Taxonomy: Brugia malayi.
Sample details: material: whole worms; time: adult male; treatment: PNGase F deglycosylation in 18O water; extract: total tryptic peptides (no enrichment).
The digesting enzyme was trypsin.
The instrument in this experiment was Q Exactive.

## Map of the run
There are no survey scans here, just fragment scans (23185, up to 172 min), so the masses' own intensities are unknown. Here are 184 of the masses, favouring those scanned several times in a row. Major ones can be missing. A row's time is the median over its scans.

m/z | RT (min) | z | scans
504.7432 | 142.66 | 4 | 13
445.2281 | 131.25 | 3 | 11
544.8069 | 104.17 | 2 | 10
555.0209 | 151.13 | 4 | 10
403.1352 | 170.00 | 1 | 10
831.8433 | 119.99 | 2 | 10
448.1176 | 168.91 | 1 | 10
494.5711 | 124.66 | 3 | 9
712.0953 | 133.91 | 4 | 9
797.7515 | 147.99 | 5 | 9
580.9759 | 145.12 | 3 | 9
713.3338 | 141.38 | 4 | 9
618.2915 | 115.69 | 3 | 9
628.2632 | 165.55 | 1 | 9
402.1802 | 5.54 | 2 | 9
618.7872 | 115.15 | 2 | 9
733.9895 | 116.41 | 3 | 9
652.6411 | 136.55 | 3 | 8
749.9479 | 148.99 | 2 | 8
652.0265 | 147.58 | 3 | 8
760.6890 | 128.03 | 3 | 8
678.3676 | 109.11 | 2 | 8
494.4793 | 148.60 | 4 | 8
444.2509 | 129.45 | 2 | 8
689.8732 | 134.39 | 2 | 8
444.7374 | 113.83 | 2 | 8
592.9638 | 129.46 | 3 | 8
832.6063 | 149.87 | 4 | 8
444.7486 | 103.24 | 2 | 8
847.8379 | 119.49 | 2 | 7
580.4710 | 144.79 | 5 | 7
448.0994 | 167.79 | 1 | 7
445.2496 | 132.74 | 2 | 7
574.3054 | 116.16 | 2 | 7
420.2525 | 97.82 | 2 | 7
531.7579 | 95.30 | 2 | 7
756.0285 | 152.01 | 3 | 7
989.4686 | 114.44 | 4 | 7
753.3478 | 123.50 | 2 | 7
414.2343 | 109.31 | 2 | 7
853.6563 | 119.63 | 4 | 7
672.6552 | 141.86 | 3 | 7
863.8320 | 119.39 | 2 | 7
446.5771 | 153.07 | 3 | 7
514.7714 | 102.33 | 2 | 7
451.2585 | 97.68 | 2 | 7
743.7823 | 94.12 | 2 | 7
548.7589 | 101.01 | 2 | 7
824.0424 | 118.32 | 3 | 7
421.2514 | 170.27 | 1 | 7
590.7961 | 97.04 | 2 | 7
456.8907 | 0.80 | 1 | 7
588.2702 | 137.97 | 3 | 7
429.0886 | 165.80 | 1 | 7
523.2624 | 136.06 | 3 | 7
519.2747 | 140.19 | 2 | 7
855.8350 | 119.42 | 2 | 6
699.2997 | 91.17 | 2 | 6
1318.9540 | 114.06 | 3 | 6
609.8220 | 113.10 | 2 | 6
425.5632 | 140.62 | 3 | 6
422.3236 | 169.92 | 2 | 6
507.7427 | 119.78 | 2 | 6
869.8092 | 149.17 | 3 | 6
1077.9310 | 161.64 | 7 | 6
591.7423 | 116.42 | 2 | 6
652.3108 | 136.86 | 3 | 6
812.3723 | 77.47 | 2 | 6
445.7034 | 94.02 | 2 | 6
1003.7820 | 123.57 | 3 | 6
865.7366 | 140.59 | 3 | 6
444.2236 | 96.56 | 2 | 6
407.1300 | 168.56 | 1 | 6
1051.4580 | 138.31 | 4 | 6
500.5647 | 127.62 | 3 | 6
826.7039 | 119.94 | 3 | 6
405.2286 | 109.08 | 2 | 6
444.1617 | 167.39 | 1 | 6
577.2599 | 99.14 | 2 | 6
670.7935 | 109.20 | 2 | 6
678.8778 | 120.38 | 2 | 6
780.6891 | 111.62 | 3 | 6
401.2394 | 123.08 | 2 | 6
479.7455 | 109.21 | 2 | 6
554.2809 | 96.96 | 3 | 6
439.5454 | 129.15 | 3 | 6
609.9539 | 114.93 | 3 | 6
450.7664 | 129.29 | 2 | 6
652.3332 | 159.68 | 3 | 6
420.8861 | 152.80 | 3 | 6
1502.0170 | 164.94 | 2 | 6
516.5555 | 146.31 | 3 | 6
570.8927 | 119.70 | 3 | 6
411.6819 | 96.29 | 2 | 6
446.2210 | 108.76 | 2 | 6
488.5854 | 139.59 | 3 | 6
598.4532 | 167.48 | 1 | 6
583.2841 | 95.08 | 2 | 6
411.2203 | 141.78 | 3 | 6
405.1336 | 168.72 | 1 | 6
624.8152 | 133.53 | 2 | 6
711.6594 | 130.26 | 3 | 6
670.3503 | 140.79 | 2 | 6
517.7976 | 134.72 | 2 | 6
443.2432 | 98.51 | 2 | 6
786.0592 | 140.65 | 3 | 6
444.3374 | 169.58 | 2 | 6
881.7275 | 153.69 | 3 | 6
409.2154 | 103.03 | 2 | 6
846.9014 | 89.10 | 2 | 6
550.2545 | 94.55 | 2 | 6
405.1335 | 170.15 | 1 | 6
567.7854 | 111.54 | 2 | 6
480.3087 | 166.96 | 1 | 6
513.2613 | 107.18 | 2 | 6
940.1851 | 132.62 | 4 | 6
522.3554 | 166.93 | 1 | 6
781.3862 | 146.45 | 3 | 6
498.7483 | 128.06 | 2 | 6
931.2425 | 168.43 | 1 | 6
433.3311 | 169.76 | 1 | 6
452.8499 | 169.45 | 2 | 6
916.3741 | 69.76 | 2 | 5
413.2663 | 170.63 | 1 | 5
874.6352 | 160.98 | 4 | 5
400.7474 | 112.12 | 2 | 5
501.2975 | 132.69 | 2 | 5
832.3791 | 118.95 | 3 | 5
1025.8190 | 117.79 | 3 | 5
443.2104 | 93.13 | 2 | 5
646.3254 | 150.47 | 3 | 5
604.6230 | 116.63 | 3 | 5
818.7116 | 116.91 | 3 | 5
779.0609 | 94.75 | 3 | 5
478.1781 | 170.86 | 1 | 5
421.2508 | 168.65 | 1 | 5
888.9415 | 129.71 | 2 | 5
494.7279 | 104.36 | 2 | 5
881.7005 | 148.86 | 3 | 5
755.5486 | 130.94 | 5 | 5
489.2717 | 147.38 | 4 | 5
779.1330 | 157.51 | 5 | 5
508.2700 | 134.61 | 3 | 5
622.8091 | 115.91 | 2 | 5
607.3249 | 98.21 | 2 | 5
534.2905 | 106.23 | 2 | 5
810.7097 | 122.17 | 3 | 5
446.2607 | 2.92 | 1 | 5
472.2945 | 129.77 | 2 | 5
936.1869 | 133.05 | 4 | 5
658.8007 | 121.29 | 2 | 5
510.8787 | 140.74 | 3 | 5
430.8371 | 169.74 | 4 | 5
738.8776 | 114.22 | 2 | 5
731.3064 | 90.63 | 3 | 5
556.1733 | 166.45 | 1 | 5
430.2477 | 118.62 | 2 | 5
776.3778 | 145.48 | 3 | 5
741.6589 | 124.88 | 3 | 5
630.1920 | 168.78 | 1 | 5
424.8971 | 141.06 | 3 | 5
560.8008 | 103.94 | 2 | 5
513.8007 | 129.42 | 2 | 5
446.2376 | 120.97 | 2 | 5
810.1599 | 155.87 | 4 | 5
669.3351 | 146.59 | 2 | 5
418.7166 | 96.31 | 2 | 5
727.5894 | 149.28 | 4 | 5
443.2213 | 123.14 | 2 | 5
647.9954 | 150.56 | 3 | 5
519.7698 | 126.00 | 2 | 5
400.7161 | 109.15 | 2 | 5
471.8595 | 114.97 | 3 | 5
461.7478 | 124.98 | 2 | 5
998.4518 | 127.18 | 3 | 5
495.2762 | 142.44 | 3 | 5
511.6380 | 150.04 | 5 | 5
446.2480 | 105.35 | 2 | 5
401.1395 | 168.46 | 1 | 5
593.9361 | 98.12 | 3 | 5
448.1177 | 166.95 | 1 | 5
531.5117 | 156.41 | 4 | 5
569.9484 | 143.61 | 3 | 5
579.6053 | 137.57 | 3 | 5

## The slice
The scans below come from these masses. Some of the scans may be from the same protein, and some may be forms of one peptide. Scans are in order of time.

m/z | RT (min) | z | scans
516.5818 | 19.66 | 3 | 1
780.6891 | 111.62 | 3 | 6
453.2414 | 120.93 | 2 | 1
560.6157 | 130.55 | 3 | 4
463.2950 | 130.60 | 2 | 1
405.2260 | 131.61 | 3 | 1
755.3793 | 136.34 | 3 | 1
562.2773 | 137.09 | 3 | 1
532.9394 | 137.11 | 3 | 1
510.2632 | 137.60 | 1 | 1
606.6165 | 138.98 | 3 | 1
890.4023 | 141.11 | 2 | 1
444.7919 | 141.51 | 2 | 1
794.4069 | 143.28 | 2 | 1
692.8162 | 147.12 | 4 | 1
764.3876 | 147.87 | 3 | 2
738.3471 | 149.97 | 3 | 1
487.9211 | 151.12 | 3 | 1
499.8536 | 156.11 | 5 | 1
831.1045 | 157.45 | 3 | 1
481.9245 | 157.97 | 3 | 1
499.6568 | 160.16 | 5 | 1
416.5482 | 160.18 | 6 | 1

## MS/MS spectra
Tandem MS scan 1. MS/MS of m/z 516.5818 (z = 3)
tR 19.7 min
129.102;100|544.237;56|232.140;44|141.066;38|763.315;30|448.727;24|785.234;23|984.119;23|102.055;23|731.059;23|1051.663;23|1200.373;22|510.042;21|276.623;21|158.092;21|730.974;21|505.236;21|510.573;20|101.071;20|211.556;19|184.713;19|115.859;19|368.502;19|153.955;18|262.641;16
Proposed peptides:
* EREELKEEGTDGR (85%)
Source protein: TPR_REGION domain-containing protein (Bm4944, A0A4E9EZQ3)
Marked peaks: b4 544.24, y2 232.14, y7 763.32, b7-H2O(2+) 448.73, a1 102.06, y1-NH3 158.09, y5 505.24, precursor-H2O(3+) 510.57

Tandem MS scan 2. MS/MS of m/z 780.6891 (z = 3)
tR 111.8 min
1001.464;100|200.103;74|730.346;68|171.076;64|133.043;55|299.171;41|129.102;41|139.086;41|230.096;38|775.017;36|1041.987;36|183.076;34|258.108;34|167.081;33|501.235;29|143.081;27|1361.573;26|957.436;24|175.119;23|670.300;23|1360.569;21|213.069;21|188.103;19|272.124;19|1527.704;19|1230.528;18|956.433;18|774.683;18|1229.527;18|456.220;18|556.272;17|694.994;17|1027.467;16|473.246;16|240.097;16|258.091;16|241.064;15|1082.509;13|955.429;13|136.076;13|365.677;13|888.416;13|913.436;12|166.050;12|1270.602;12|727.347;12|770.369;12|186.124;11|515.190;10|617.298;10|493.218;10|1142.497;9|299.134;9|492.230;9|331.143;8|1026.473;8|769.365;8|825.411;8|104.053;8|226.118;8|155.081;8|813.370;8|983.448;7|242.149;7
Proposed peptides: not identified
Seems to contain ions of: AQMSDAGEYIC(cam)SAR/2 at m/z 779.84, with y1 175.12, b2 200.10, b3 331.14, y4 493.22, y6 769.37, y8 955.43, y9 1026.47

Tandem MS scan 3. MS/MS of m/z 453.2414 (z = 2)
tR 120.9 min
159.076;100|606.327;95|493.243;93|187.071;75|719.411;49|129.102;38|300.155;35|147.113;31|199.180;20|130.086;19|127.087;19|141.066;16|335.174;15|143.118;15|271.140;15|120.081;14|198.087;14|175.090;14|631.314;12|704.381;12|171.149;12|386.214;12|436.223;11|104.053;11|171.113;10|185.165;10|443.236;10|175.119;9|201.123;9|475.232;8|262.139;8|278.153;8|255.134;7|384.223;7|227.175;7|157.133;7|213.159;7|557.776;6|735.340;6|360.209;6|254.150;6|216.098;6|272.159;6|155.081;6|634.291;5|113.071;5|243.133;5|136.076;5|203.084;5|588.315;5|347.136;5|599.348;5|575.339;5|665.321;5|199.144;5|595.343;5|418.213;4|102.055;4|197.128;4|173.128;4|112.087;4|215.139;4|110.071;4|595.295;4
Proposed peptides:
* DALLGTGMK (99%)
Source protein: Profilin (A0A5S6PF87)
Marked peaks: a2 159.08, y6 606.33, y5 493.24, b2 187.07, y7 719.41, y1-H2O 129.10, b3 300.16, y1 147.11, internal LL-CO 199.18, y1-NH3 130.09, y3 335.17, internal LG-CO 143.12, internal GTG-H2O 198.09, y4 436.22, imm M 104.05, internal LG 171.11, y5-H2O 475.23, y2 278.15, internal LL 227.18, y7(2+) 360.21, internal GTG 216.10, a3 272.16, y6-H2O 588.32, internal GTGM 347.14, y4-H2O 418.21

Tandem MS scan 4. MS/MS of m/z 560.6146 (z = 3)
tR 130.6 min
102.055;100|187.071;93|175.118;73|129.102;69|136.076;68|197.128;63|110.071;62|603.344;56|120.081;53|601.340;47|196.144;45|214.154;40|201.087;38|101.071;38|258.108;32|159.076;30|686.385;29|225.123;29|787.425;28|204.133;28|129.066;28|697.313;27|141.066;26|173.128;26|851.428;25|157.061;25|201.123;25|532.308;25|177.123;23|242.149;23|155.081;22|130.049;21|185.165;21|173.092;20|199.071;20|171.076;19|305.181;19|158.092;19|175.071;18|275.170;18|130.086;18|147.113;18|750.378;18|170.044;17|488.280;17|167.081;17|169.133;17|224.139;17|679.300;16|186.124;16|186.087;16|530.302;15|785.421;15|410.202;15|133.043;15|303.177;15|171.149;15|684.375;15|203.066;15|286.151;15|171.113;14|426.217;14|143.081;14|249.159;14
Proposed peptides:
* SDNFKLEQTEAAAAGK (90%)
Source protein: Profilin (A0A5S6PF87)
Marked peaks: imm E 102.06, y1-H2O 129.10, imm F 120.08, imm Q 101.07, y2 204.13, a2 175.07, y3 275.17, y1-NH3 130.09, y1 147.11, y6 488.28, y2-H2O 186.12, b2 203.07

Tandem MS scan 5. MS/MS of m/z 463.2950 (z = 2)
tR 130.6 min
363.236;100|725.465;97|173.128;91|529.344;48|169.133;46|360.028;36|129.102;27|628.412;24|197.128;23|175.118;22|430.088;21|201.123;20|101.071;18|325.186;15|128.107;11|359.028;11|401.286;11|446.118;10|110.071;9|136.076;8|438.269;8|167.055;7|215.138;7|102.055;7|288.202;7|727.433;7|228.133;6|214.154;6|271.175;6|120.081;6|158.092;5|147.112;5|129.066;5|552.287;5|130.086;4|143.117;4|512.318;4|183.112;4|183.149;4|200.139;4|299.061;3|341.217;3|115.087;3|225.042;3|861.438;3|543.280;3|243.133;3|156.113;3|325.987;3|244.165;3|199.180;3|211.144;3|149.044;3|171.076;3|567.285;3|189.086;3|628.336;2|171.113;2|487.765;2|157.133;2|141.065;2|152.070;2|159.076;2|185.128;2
Proposed peptides:
* TVPVQLIR (99%)
Source protein: BAG family molecular chaperone regulator 2 (Bma-unc-23, A0A4E9FMA6)
Marked peaks: y6(2+) 363.24, y6 725.47, a2 173.13, y4 529.34, internal VP-CO 169.13, y5 628.41, internal VP 197.13, y1 175.12, b2 201.12, imm Q 101.07, internal PVQ 325.19, y3 401.29, internal PVQL 438.27, y2 288.20, internal VQ 228.13, y2-NH3 271.18, y1-NH3 158.09, y4-NH3 512.32, b2-H2O 183.11, internal VQ-CO 200.14, internal VQL 341.22

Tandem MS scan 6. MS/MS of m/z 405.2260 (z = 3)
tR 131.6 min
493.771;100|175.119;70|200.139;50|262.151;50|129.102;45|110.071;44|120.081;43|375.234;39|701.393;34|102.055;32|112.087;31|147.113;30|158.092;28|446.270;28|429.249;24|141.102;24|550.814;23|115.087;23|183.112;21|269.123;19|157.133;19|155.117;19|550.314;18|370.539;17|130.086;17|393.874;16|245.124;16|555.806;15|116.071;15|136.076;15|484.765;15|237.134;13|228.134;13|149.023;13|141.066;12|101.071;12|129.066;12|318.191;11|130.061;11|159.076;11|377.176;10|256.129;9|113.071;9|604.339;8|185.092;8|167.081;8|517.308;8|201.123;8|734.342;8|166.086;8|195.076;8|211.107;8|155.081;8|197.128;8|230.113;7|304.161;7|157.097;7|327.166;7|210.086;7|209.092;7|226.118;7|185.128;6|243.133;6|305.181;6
Proposed peptides:
* NLERPSAAISR (99%)
Source protein: Coronin (bma-cor-1, A0A0H5SBS4)
Marked peaks: y9(2+) 493.77, y1 175.12, a2 200.14, y2 262.15, y3 375.23, y7 701.39, imm E 102.06, imm R-NH3 112.09, y1-NH3 158.09, y4 446.27, y8(2+) 429.25, y10(2+) M+1 550.81, internal IS-H2O 183.11, internal AI-CO 157.13, y10(2+) 550.31, y2-NH3 245.12, y9-H2O(2+) 484.77, b2 228.13, internal SA-H2O 141.07, internal SA 159.08, internal PSA 256.13, y6 604.34, internal PS 185.09, internal PS-H2O 167.08, y5 517.31, internal IS 201.12, b2-NH3 211.11, internal SAA 230.11, internal PS-CO 157.10, internal PSAA 327.17, internal AI 185.13, internal LE 243.13

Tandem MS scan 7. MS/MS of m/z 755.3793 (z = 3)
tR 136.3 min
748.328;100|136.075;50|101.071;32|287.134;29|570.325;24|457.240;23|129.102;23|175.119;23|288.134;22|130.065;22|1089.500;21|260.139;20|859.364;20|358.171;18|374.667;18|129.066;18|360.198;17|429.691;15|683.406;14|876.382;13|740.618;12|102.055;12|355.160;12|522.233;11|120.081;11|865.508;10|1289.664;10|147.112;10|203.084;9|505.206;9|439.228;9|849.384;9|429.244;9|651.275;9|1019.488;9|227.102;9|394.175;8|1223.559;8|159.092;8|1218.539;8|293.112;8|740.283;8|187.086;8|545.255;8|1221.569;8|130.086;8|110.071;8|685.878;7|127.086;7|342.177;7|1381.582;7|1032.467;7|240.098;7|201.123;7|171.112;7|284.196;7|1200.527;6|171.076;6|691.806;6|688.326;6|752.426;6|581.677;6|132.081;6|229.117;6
Proposed peptides:
* TGQAVIISIYEGGVQPEQC(cam)SK (99%)
Source protein: Profilin (A0A5S6PF87)
Marked peaks: y6 748.33, imm Y 136.08, imm Q 101.07, b3 287.13, b6 570.33, b5 457.24, y1-H2O 129.10, y10 1089.50, y7-NH3 859.36, b4 358.17, y6(2+) 374.67, y7-H2O(2+) 429.69, b7 683.41, y7 876.38, imm E 102.06, internal QPE 355.16, y4 522.23, b9-H2O 865.51, b13 1289.66, y1 147.11, y4-NH3 505.21, b5-H2O 439.23, a5 429.24, y5 651.28, internal PE 227.10, y3 394.18, y11 1218.54, internal YE 293.11, y10(2+) 545.26, y1-NH3 130.09, internal GGVQ 342.18, y9 1032.47, internal IS 201.12, internal AV 171.11, internal AVI 284.20, y11-H2O 1200.53, b8-H2O 752.43

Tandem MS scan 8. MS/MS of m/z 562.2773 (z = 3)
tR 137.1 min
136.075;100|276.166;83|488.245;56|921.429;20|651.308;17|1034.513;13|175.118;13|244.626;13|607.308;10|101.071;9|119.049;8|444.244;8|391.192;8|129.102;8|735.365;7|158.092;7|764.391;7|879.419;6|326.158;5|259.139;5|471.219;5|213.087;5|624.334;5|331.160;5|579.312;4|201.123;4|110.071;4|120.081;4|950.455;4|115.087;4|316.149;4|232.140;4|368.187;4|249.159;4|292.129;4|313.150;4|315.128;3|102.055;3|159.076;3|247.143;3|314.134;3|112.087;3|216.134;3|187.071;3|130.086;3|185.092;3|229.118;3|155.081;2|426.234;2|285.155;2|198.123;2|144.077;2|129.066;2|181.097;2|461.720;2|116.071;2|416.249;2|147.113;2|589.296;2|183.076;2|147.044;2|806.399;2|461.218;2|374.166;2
Proposed peptides:
* KSDLYQADLYPDTR (99%)
Source protein: Coronin (bma-cor-1, A0A0H5SBS4)
Marked peaks: imm Y 136.08, y2 276.17, y4 488.25, b8 921.43, y5 651.31, b9 1034.51, y1 175.12, y4(2+) 244.63, b5 607.31, imm Q 101.07, b4 444.24, y3 391.19, b6 735.37, y1-NH3 158.09, y6 764.39, y7 879.42, y5(2+) 326.16, y2-NH3 259.14, y4-NH3 471.22, internal PD 213.09, b3 331.16, a5 579.31, internal DL-CO 201.12, y8 950.46, internal SDL 316.15, b6(2+) 368.19, internal YQ 292.13, b3-H2O 313.15, internal QAD 315.13, internal AD-CO 159.08, b3-NH3 314.13, imm R-NH3 112.09, b2 216.13, internal AD 187.07, internal PD-CO 185.09, internal DL 229.12, b4-H2O 426.23, b2-H2O 198.12, b8(2+) M+1 461.72, a4 416.25, b5-H2O 589.30, b7 806.40, b8(2+) 461.22, y3-NH3 374.17

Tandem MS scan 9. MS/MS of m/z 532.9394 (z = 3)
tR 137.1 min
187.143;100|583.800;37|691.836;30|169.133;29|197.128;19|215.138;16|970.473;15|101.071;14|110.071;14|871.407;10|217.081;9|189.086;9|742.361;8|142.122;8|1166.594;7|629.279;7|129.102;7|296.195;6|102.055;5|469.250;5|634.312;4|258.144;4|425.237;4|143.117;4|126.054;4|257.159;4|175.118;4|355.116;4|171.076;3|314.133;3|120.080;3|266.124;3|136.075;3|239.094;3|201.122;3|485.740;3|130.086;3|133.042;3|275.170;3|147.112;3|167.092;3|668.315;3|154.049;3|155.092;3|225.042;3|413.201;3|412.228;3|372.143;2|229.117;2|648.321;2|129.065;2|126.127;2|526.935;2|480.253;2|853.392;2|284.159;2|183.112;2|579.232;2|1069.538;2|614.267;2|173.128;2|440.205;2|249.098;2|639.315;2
Proposed peptides:
* TISEPVVELC(cam)GHQK (99%)
Source protein: Coronin (bma-cor-1, A0A0H5SBS4)
Marked peaks: a2 187.14, y10(2+) 583.80, y12(2+) 691.84, b2-H2O 197.13, b2 215.14, y8 970.47, imm Q 101.07, imm H 110.07, y7 871.41, internal SE 217.08, internal SE-CO 189.09, y6 742.36, y10 1166.59, y5 629.28, y1-H2O 129.10, internal PVV 296.20, imm E 102.06, y4 469.25, y2-NH3 258.14, internal EPVV 425.24, y2-H2O 257.16, internal C(cam)GH 355.12, internal SEP 314.13, internal HQ 266.12, internal IS 201.12, y8(2+) 485.74, y1-NH3 130.09, imm C(cam) 133.04, y2 275.17, y1 147.11, b4-H2O 413.20, y3 412.23, internal VE 229.12, y11(2+) 648.32, precursor-H2O(3+) 526.94, y7-H2O 853.39, b3-H2O 284.16, internal IS-H2O 183.11, y9 1069.54, internal IS-CO 173.13, y11-H2O(2+) 639.32

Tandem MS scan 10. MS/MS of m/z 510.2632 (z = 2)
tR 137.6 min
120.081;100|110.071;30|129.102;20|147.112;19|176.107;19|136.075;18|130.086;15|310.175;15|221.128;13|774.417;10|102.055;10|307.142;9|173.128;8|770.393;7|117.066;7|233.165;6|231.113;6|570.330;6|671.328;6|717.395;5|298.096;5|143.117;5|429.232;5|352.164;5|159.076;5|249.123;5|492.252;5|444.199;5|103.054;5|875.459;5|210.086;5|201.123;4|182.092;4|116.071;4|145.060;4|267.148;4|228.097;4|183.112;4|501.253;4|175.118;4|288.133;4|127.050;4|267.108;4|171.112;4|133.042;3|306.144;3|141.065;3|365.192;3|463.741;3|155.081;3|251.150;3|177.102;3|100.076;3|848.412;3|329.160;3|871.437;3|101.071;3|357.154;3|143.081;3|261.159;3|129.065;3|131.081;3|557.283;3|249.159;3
Proposed peptides:
* GSTGFFIYK (99%)
Source protein: Profilin (A0A5S6PF87)
Marked peaks: imm F 120.08, y1-H2O 129.10, y1 147.11, imm Y 136.08, y1-NH3 130.09, y2 310.18, y6 774.42, a2 117.07, internal FI-CO 233.17, y4 570.33, y5 717.40, y7-H2O(2+) 429.23, internal GFF 352.16, internal TG 159.08, y7 875.46, b2 145.06, b3-H2O 228.10, precursor-H2O(2+) 501.25, internal TGF-H2O 288.13, b2-H2O 127.05, internal TGF 306.14, internal TG-H2O 141.07, internal FI 261.16, internal TG-CO 131.08
Probable co-eluting peptide: FTVNLHC(cam)K/2 at m/z 509.76, with b2 249.12, y2 307.14, y3 444.20, y4 557.28, y5 671.33, y6 770.39, y7 871.44

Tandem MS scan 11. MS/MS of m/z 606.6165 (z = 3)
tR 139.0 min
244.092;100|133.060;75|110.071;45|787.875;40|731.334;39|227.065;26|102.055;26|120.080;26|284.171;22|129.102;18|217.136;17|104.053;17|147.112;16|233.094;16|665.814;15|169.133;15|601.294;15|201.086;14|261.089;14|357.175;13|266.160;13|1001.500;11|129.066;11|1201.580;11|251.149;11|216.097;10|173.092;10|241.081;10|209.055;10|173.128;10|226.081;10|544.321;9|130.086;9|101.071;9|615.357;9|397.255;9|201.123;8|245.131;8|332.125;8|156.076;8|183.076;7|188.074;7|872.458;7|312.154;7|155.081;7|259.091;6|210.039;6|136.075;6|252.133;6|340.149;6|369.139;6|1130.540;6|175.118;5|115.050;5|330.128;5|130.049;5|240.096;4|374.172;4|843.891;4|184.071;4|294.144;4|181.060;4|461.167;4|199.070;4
Proposed peptides:
* DQIMEAEEEQAFLHK (99%)
Source protein: Dynein light intermediate chain (bma-dli-1, A0A1U7F3S8)
Marked peaks: b2 244.09, imm H 110.07, y13(2+) 787.88, y12(2+) 731.33, b2-NH3 227.07, imm E 102.06, imm F 120.08, y2 284.17, y1-H2O 129.10, internal IM-CO 217.14, imm M 104.05, y1 147.11, internal ME-CO 233.09, y11(2+) 665.81, y10(2+) 601.29, internal EA 201.09, internal ME 261.09, b3 357.18, y2-H2O 266.16, y8 1001.50, y10 1201.58, internal LH 251.15, a2 216.10, internal EA-CO 173.09, internal EE-H2O 241.08, b2-H2O 226.08, y4 544.32, y1-NH3 130.09, imm Q 101.07, y5 615.36, y3 397.26, internal IM 245.13, internal MEA 332.13, internal EA-H2O 183.08, y7 872.46, internal EE 259.09, b3-NH3 340.15, y9 1130.54, internal EAE 330.13, internal IME 374.17, internal MEAE 461.17

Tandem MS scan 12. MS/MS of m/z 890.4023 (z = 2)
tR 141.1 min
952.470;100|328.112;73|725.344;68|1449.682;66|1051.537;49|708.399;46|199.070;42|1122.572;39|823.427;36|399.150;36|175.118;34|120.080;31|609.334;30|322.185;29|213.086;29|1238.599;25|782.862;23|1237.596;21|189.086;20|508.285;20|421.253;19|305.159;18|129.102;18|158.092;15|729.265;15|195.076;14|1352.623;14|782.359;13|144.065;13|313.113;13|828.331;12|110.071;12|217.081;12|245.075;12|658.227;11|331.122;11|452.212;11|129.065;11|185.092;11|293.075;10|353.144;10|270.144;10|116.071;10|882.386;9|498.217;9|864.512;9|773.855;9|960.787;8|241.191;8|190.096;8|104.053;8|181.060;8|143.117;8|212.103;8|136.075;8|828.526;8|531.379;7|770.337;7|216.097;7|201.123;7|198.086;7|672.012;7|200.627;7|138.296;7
Proposed peptides:
* DTNPDDAVEDVTSVFR (99%)
Source protein: Dynein heavy chain, cytoplasmic (Bma-dhc-1, A0A1P6C721)
Marked peaks: y8 952.47, internal PDD 328.11, y13(2+) 725.34, y13 1449.68, y9 1051.54, y6 708.40, b2-H2O 199.07, y10 1122.57, y7 823.43, internal PDDA 399.15, y1 175.12, imm F 120.08, y5 609.33, y2 322.19, internal PD 213.09, y11 M+1 1238.60, y14(2+) M+1 782.86, y11 1237.60, a2 189.09, y4 508.29, y3 421.25, y2-NH3 305.16, y1-NH3 158.09, b7 729.27, y12 1352.62, y14(2+) 782.36, b3-H2O 313.11, b8 828.33, b2 217.08, internal ED 245.08, b6 658.23, b3 331.12, internal PD-CO 185.09, internal PDDAV 498.22, y14-NH3(2+) 773.86, internal NP 212.10, internal TN 216.10, internal VT 201.12, internal TN-H2O 198.09

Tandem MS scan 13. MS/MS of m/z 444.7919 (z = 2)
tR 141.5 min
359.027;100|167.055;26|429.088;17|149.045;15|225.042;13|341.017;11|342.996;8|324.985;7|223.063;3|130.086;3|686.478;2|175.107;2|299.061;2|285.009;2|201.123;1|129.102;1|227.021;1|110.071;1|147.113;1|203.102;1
Proposed peptides:
* TTSLLLLK (90%)
Source protein: Dynein heavy chain, cytoplasmic (Bma-dhc-1, A0A1P6C721)
Marked peaks: y1-NH3 130.09, y6 686.48, a2 175.11, y1-H2O 129.10, y1 147.11, b2 203.10

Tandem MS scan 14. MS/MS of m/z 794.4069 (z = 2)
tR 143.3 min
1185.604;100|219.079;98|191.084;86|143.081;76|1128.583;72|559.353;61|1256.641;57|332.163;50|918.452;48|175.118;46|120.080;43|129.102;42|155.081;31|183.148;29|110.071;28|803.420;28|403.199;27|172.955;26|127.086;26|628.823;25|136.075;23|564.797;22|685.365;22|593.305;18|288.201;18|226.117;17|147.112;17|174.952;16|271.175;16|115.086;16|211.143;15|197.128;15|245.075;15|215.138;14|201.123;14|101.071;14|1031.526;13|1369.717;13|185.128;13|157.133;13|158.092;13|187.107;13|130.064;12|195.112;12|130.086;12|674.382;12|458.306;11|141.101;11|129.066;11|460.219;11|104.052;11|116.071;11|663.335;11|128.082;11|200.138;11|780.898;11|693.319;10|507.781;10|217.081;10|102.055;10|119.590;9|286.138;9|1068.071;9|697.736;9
Proposed peptides:
* SMLAGPLDEDTGIIR (99%)
Source protein: Coronin (bma-cor-1, A0A0H5SBS4)
Marked peaks: y11 1185.60, b2 219.08, a2 191.08, y10 1128.58, y5 559.35, y12 1256.64, b3 332.16, y8 918.45, y1 175.12, internal GP 155.08, internal PL-CO 183.15, y7 803.42, b4 403.20, internal GP-CO 127.09, y12(2+) 628.82, y10(2+) 564.80, y13(2+) 685.37, y11(2+) 593.31, y2 288.20, internal AGP 226.12, y2-NH3 271.18, internal PL 211.14, internal DE 245.08, internal AG-CO 101.07, y9 1031.53, y13 1369.72, internal LA 185.13, internal LA-CO 157.13, y1-NH3 158.09, y6 674.38, y4 458.31, internal AG 129.07, b5 460.22, imm M 104.05, internal DT 217.08, imm E 102.06

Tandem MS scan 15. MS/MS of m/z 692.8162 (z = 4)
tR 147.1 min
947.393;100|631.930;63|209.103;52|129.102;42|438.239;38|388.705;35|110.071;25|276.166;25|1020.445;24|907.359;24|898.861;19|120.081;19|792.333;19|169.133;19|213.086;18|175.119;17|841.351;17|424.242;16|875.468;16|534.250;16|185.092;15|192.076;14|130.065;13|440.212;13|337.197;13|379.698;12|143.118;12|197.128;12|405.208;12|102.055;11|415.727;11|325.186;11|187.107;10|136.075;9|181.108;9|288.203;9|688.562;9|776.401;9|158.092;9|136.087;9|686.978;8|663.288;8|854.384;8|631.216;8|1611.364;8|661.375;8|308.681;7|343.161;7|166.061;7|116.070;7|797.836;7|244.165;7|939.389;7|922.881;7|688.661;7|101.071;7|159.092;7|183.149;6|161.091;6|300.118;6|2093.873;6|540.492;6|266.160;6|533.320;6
Proposed peptides:
* AHKPVQDVPDSTDDDKLDEEEETR (99%)
Source protein: TPR_REGION domain-containing protein (Bm4944, A0A4E9EZQ3)
Marked peaks: y16(2+) 947.39, y16(3+) 631.93, b2 209.10, b8(2+) 438.24, b7(2+) 388.71, imm H 110.07, y2 276.17, y8 1020.45, y7 907.36, y15(2+) 898.86, y6 792.33, internal PV-CO 169.13, internal PD 213.09, y1 175.12, y14(2+) 841.35, b8 875.47, y4 534.25, internal PD-CO 185.09, internal PVQD 440.21, b3 337.20, b7-H2O(2+) 379.70, internal PV 197.13, y3 405.21, imm E 102.06, internal PVQ 325.19, a2 181.11, precursor-NH3(4+) 688.56, b7 776.40, y1-NH3 158.09, y5 663.29, internal PDSTDD 631.22, b6 661.38, internal VQD 343.16, y13(2+) 797.84, imm Q 101.07, internal PDS 300.12, internal HK 266.16, b5 533.32

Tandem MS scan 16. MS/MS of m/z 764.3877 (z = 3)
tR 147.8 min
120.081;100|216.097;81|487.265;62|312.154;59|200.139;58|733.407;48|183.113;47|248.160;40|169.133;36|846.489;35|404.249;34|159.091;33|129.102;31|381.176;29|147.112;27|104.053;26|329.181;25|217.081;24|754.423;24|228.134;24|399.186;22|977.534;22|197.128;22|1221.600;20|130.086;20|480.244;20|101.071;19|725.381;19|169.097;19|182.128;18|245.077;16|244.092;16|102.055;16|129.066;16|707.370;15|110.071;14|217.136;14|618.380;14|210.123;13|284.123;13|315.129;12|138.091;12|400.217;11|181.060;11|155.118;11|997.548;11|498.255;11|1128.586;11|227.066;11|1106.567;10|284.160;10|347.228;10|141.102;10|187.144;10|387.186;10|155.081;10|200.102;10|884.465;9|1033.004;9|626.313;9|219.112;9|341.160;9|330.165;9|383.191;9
Proposed peptides: no confident match

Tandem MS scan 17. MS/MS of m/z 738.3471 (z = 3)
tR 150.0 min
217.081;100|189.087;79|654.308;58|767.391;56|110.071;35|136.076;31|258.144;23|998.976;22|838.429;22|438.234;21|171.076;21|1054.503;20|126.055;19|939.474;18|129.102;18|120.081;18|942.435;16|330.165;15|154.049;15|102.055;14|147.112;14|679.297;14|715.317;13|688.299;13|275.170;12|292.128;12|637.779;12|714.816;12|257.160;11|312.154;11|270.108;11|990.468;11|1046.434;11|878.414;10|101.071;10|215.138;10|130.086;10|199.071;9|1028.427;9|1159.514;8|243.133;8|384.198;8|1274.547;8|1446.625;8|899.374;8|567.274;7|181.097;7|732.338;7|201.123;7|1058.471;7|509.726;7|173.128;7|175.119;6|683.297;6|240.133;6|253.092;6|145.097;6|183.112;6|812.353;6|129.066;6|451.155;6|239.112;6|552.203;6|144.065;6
Proposed peptides:
* SEIESDHTFLDTAISEYQK (99%)
Source protein: TPR_REGION domain-containing protein (Bm4944, A0A4E9EZQ3)
Marked peaks: b2 217.08, a2 189.09, y5 654.31, y6 767.39, imm H 110.07, imm Y 136.08, y2-NH3 258.14, y17(2+) 998.98, y7 838.43, y3 438.23, y9 1054.50, y8 939.47, y1-H2O 129.10, imm F 120.08, y16(2+) 942.44, b3 330.17, imm E 102.06, y1 147.11, b12-H2O(2+) 679.30, b13-H2O(2+) M+1 715.32, b12(2+) 688.30, y2 275.17, internal YQ 292.13, b11(2+) 637.78, b13-H2O(2+) 714.82, y2-H2O 257.16, b3-H2O 312.15, y17-NH3(2+) 990.47, b9 1046.43, imm Q 101.07, internal EI-CO 215.14, y1-NH3 130.09, b2-H2O 199.07, b9-H2O 1028.43, b10 1159.51, internal EI 243.13, y6(2+) 384.20, b11 1274.55, b13 1446.63, b8 899.37, y4 567.27, precursor-H2O(3+) 732.34, internal IS 201.12, internal IS-CO 173.13, internal DH 253.09, internal IS-H2O 183.11, internal HT 239.11

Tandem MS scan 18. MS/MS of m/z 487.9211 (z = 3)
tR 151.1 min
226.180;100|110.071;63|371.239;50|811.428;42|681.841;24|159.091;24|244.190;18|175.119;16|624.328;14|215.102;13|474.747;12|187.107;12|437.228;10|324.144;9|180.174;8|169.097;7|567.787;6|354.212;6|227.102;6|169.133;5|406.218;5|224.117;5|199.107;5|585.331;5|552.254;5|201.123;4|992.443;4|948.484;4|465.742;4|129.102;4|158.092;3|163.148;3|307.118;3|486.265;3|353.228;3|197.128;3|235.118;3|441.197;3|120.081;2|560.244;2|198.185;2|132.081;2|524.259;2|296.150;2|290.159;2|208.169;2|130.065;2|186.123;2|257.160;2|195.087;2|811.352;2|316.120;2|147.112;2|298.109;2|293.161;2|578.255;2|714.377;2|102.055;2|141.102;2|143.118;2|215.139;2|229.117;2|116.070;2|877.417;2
Proposed peptides:
* VDLWHPEVDPVR (99%)
Source protein: TPR_REGION domain-containing protein (Bm4944, A0A4E9EZQ3)
Marked peaks: imm H 110.07, y3 371.24, y7 811.43, y11(2+) 681.84, imm W 159.09, y1 175.12, y10(2+) 624.33, b2 215.10, y8(2+) 474.75, a2 187.11, internal LWH 437.23, internal WH 324.14, y9(2+) 567.79, y3-NH3 354.21, internal PE 227.10, internal PV-CO 169.13, y7(2+) 406.22, internal PE-CO 199.11, y5 585.33, internal DLWH 552.25, internal DL-CO 201.12, y8 948.48, y8-H2O(2+) 465.74, y1-NH3 158.09, y4 486.27, y3-H2O 353.23, internal PV 197.13, internal HP 235.12, internal PEVD 441.20, internal WH-CO 296.15, y3(2+) 186.12, y2-NH3 257.16, y6 714.38, imm E 102.06, internal DL 229.12, b7 877.42

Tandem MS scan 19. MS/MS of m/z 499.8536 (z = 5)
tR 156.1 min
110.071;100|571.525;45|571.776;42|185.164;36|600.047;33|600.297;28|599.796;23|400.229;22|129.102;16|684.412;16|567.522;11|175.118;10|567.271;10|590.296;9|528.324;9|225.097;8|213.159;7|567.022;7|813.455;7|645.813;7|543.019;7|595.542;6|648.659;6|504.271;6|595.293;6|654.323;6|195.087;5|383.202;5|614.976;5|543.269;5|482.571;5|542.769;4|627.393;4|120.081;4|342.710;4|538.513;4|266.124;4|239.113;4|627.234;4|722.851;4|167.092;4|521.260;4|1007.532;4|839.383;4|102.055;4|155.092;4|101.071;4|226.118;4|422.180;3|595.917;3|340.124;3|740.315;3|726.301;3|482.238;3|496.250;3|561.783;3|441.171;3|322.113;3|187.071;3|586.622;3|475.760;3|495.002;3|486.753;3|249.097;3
Proposed peptides:
* VIDSHTGEVLHQGN(deam)GHEGVKPQR (99%)
Source protein: Coronin (bma-cor-1, A0A0H5SBS4)
Marked peaks: imm H 110.07, a2 185.16, y3 400.23, y6 684.41, y1 175.12, y11(2+) 590.30, y4 528.32, internal SH 225.10, b2 213.16, y7 813.46, y12-NH3(2+) 645.81, y18(3+) 648.66, y9(2+) 504.27, y12(2+) 654.32, internal GH 195.09, y3-NH3 383.20, y17(3+) 614.98, y13(3+) M+1 482.57, y5 627.39, y6(2+) 342.71, internal HQ 266.12, internal HT 239.11, y13(2+) 722.85, internal GH-CO 167.09, y9 1007.53, b8 839.38, imm E 102.06, imm Q 101.07, internal PQ 226.12, internal DSH 340.12, y13(3+) 482.24, precursor-H2O(5+) 496.25, y10(2+) 561.78, internal DSHT 441.17, internal DSH-H2O 322.11, internal GE 187.07, y8(2+) 475.76

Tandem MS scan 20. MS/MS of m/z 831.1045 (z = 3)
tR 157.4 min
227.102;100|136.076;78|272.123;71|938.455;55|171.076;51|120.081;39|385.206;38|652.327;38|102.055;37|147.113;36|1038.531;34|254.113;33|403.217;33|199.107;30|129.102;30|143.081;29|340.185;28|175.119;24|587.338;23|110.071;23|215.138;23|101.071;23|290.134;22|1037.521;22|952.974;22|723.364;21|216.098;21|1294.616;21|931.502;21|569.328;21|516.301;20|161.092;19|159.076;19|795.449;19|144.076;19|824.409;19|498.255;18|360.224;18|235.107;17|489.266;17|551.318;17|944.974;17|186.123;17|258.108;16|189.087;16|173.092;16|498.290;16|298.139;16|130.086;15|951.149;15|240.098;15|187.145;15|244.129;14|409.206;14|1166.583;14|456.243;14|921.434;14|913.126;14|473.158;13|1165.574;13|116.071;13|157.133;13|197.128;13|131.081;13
Proposed peptides:
* TSTLIAPELSAIEQVNTAYENVK (99%)
Source protein: Dynein heavy chain, cytoplasmic (Bma-dhc-1, A0A1P6C721)
Marked peaks: internal PE 227.10, imm Y 136.08, b3-H2O 272.12, y8 938.46, b2-H2O 171.08, b4-H2O 385.21, y5 652.33, imm E 102.06, y1 147.11, b4 403.22, internal PE-CO 199.11, y1-H2O 129.10, internal PEL 340.19, b6 587.34, internal TL 215.14, imm Q 101.07, b3 290.13, y9 1037.52, y17(2+) 952.97, y6 723.36, internal NT 216.10, y11 1294.62, b6-H2O 569.33, b5 516.30, a2 161.09, internal SA 159.08, y7 824.41, internal PELSA 498.26, y3 360.22, internal AY 235.11, y4 489.27, internal EQ 258.11, b2 189.09, internal TA 173.09, b5-H2O 498.29, internal APE 298.14, y1-NH3 130.09, internal EQ-H2O 240.10, internal TL-CO 187.15, y10 M+1 1166.58, y8-NH3 921.43, y10 1165.57, internal TL-H2O 197.13, internal SA-CO 131.08

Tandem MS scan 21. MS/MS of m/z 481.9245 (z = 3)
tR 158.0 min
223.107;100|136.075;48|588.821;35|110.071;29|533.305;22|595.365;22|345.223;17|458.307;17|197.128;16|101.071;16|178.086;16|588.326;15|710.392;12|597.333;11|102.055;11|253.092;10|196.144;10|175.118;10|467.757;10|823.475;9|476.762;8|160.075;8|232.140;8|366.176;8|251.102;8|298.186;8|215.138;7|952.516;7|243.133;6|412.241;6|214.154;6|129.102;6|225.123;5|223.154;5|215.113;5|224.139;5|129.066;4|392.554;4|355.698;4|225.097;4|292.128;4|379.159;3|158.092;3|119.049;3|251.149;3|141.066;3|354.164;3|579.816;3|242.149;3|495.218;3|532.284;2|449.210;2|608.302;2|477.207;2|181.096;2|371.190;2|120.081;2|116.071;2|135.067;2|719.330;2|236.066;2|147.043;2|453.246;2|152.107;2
Proposed peptides:
* SYQLEIDHLLGR (99%)
Source protein: Dynein heavy chain, cytoplasmic (Bma-dhc-1, A0A1P6C721)
Marked peaks: a2 223.11, imm Y 136.08, y10-NH3(2+) 588.82, imm H 110.07, y9(2+) 533.31, y5 595.37, y3 345.22, y4 458.31, imm Q 101.07, y10-H2O(2+) 588.33, y6 710.39, y10(2+) 597.33, imm E 102.06, internal DH 253.09, y1 175.12, y8-H2O(2+) 467.76, y7 823.48, y8(2+) 476.76, y2 232.14, internal IDH 366.18, b2 251.10, y5(2+) 298.19, internal LE-CO 215.14, y8 952.52, internal LE 243.13, y7(2+) 412.24, internal QL-CO 214.15, internal LE-H2O 225.12, internal HL-CO 223.15, y2-NH3 215.11, y6(2+) 355.70, internal DH-CO 225.10, internal YQ 292.13, b3 379.16, y1-NH3 158.09, internal HL 251.15, internal QL 242.15, internal EIDH 495.22, internal QLE 371.19

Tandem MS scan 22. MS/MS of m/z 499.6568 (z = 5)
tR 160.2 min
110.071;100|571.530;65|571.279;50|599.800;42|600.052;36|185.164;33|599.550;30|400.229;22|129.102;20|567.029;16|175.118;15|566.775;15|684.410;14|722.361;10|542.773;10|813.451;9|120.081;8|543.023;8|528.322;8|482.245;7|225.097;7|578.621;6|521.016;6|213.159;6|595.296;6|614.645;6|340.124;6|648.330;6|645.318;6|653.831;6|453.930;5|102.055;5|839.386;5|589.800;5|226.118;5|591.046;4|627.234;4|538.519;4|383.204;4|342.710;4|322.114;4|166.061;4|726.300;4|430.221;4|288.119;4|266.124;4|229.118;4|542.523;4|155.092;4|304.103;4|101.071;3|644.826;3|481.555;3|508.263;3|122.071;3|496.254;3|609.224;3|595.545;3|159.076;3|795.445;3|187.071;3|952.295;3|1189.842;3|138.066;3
Relative to scan 19, this peptide measures about 0.98 Da lighter. Shared peaks include that scan's b2, b8, y1, y3, y4, y6, y6(2+) and y7. Moved by the same mass, divided by the ion's charge: that scan's y11(2+) to 589.80, y12(2+) to 653.83, y13(2+) to 722.36, y17(3+) to 614.65, y18(3+) to 648.33.
Proposed peptides:
* VIDSHTGEVLHQGNGHEGVKPQR (99%)
Source protein: Coronin (bma-cor-1, A0A0H5SBS4)
Marked peaks: imm H 110.07, a2 185.16, y3 400.23, y1 175.12, y6 684.41, y13(2+) 722.36, y7 813.45, y4 528.32, b2 213.16, y17(3+) 614.65, internal DSH 340.12, y18(3+) 648.33, y12-NH3(2+) 645.32, y12(2+) 653.83, imm E 102.06, b8 839.39, y11(2+) 589.80, y3-NH3 383.20, y6(2+) 342.71, internal DSH-H2O 322.11, internal TGE 288.12, imm Q 101.07, y12-H2O(2+) 644.83, precursor-NH3(5+) 496.25, y7-H2O 795.45

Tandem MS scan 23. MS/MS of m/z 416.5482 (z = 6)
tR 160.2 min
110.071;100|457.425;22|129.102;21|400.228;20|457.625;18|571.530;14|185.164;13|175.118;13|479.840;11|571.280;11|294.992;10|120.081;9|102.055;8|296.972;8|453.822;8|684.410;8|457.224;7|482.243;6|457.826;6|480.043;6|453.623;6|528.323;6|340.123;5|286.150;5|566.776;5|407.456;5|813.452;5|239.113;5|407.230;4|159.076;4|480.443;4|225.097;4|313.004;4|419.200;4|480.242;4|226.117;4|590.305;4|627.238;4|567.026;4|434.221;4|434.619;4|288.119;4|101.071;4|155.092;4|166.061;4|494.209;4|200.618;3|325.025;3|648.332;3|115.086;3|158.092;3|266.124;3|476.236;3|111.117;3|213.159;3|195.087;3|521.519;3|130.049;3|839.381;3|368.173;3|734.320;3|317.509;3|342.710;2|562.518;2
Same neutral mass as scan 22, in a different charge state and at about the same time. Recurring here: that scan's b8, y1, y3, y4, y6, y6(2+), y7 and y18(3+).
Proposed peptides:
* VIDSHTGEVLHQGNGHEGVKPQR (90%)
Source protein: Coronin (bma-cor-1, A0A0H5SBS4)
Marked peaks: imm H 110.07, y3 400.23, a2 185.16, y1 175.12, imm E 102.06, y6 684.41, y4 528.32, internal DSH 340.12, y2-NH3 286.15, y7 813.45, internal HT 239.11, y7(2+) 407.23, internal TG 159.08, internal SH 225.10, internal PQ 226.12, internal TGE 288.12, imm Q 101.07, y3(2+) 200.62, y18(3+) 648.33, y1-NH3 158.09, internal HQ 266.12, b2 213.16, internal GH 195.09, b8 839.38, y8(3+) 317.51, y6(2+) 342.71

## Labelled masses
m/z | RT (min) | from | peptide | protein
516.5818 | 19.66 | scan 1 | EREELKEEGTDGR | TPR_REGION domain-containing protein (A0A4E9EZQ3)
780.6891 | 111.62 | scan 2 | unassigned | -
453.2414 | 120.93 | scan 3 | DALLGTGMK | Profilin (A0A5S6PF87)
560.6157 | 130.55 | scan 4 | SDNFKLEQTEAAAAGK | Profilin (A0A5S6PF87)
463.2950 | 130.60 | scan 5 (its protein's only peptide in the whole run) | TVPVQLIR | Bma-unc-23 (rests on one peptide)
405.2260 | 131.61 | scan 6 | NLERPSAAISR | bma-cor-1
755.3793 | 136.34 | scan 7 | TGQAVIISIYEGGVQPEQC(cam)SK | Profilin (A0A5S6PF87)
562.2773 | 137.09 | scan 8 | KSDLYQADLYPDTR | bma-cor-1
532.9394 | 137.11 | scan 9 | TISEPVVELC(cam)GHQK | bma-cor-1
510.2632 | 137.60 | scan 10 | GSTGFFIYK | Profilin (A0A5S6PF87)
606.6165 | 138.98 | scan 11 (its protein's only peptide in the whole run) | DQIMEAEEEQAFLHK | bma-dli-1 (rests on one peptide)
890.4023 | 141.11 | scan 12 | DTNPDDAVEDVTSVFR | Bma-dhc-1
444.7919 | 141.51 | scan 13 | TTSLLLLK | Bma-dhc-1
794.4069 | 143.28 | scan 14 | SMLAGPLDEDTGIIR | bma-cor-1
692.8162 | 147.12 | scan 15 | AHKPVQDVPDSTDDDKLDEEEETR | TPR_REGION domain-containing protein (A0A4E9EZQ3)
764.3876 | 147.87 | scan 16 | unassigned | -
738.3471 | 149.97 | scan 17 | SEIESDHTFLDTAISEYQK | TPR_REGION domain-containing protein (A0A4E9EZQ3)
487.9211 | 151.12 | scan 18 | VDLWHPEVDPVR | TPR_REGION domain-containing protein (A0A4E9EZQ3)
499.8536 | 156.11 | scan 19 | VIDSHTGEVLHQGN(deam)GHEGVKPQR | bma-cor-1
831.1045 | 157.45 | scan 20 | TSTLIAPELSAIEQVNTAYENVK | Bma-dhc-1
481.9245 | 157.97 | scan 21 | SYQLEIDHLLGR | Bma-dhc-1
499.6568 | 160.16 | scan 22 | VIDSHTGEVLHQGNGHEGVKPQR | bma-cor-1
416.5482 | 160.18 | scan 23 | VIDSHTGEVLHQGNGHEGVKPQR | bma-cor-1

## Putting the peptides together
- Scans 1, 15, 17 and 18: 4 peptides of TPR_REGION domain-containing protein (Bm4944, A0A4E9EZQ3). These scans cover residues 110-133, 238-250, 456-474 and 810-821 of its 828 residues.
- Scans 3, 4, 7 and 10: 4 peptides of Profilin (A0A5S6PF87). These scans cover residues 33-48, 54-62 and 83-112 of its 174 residues.
- Scans 6, 8, 9, 14, 19, 22 and 23: 5 peptides of Coronin (bma-cor-1, A0A0H5SBS4). These scans cover residues 117-130, 198-220, 351-364, 451-465 and 483-493 of its 601 residues.
- Scans 12, 13, 20 and 21: 4 peptides of Dynein heavy chain, cytoplasmic (Bma-dhc-1, A0A1P6C721). These scans cover residues 79-94, 106-113, 494-516 and 3853-3864 of its 4582 residues.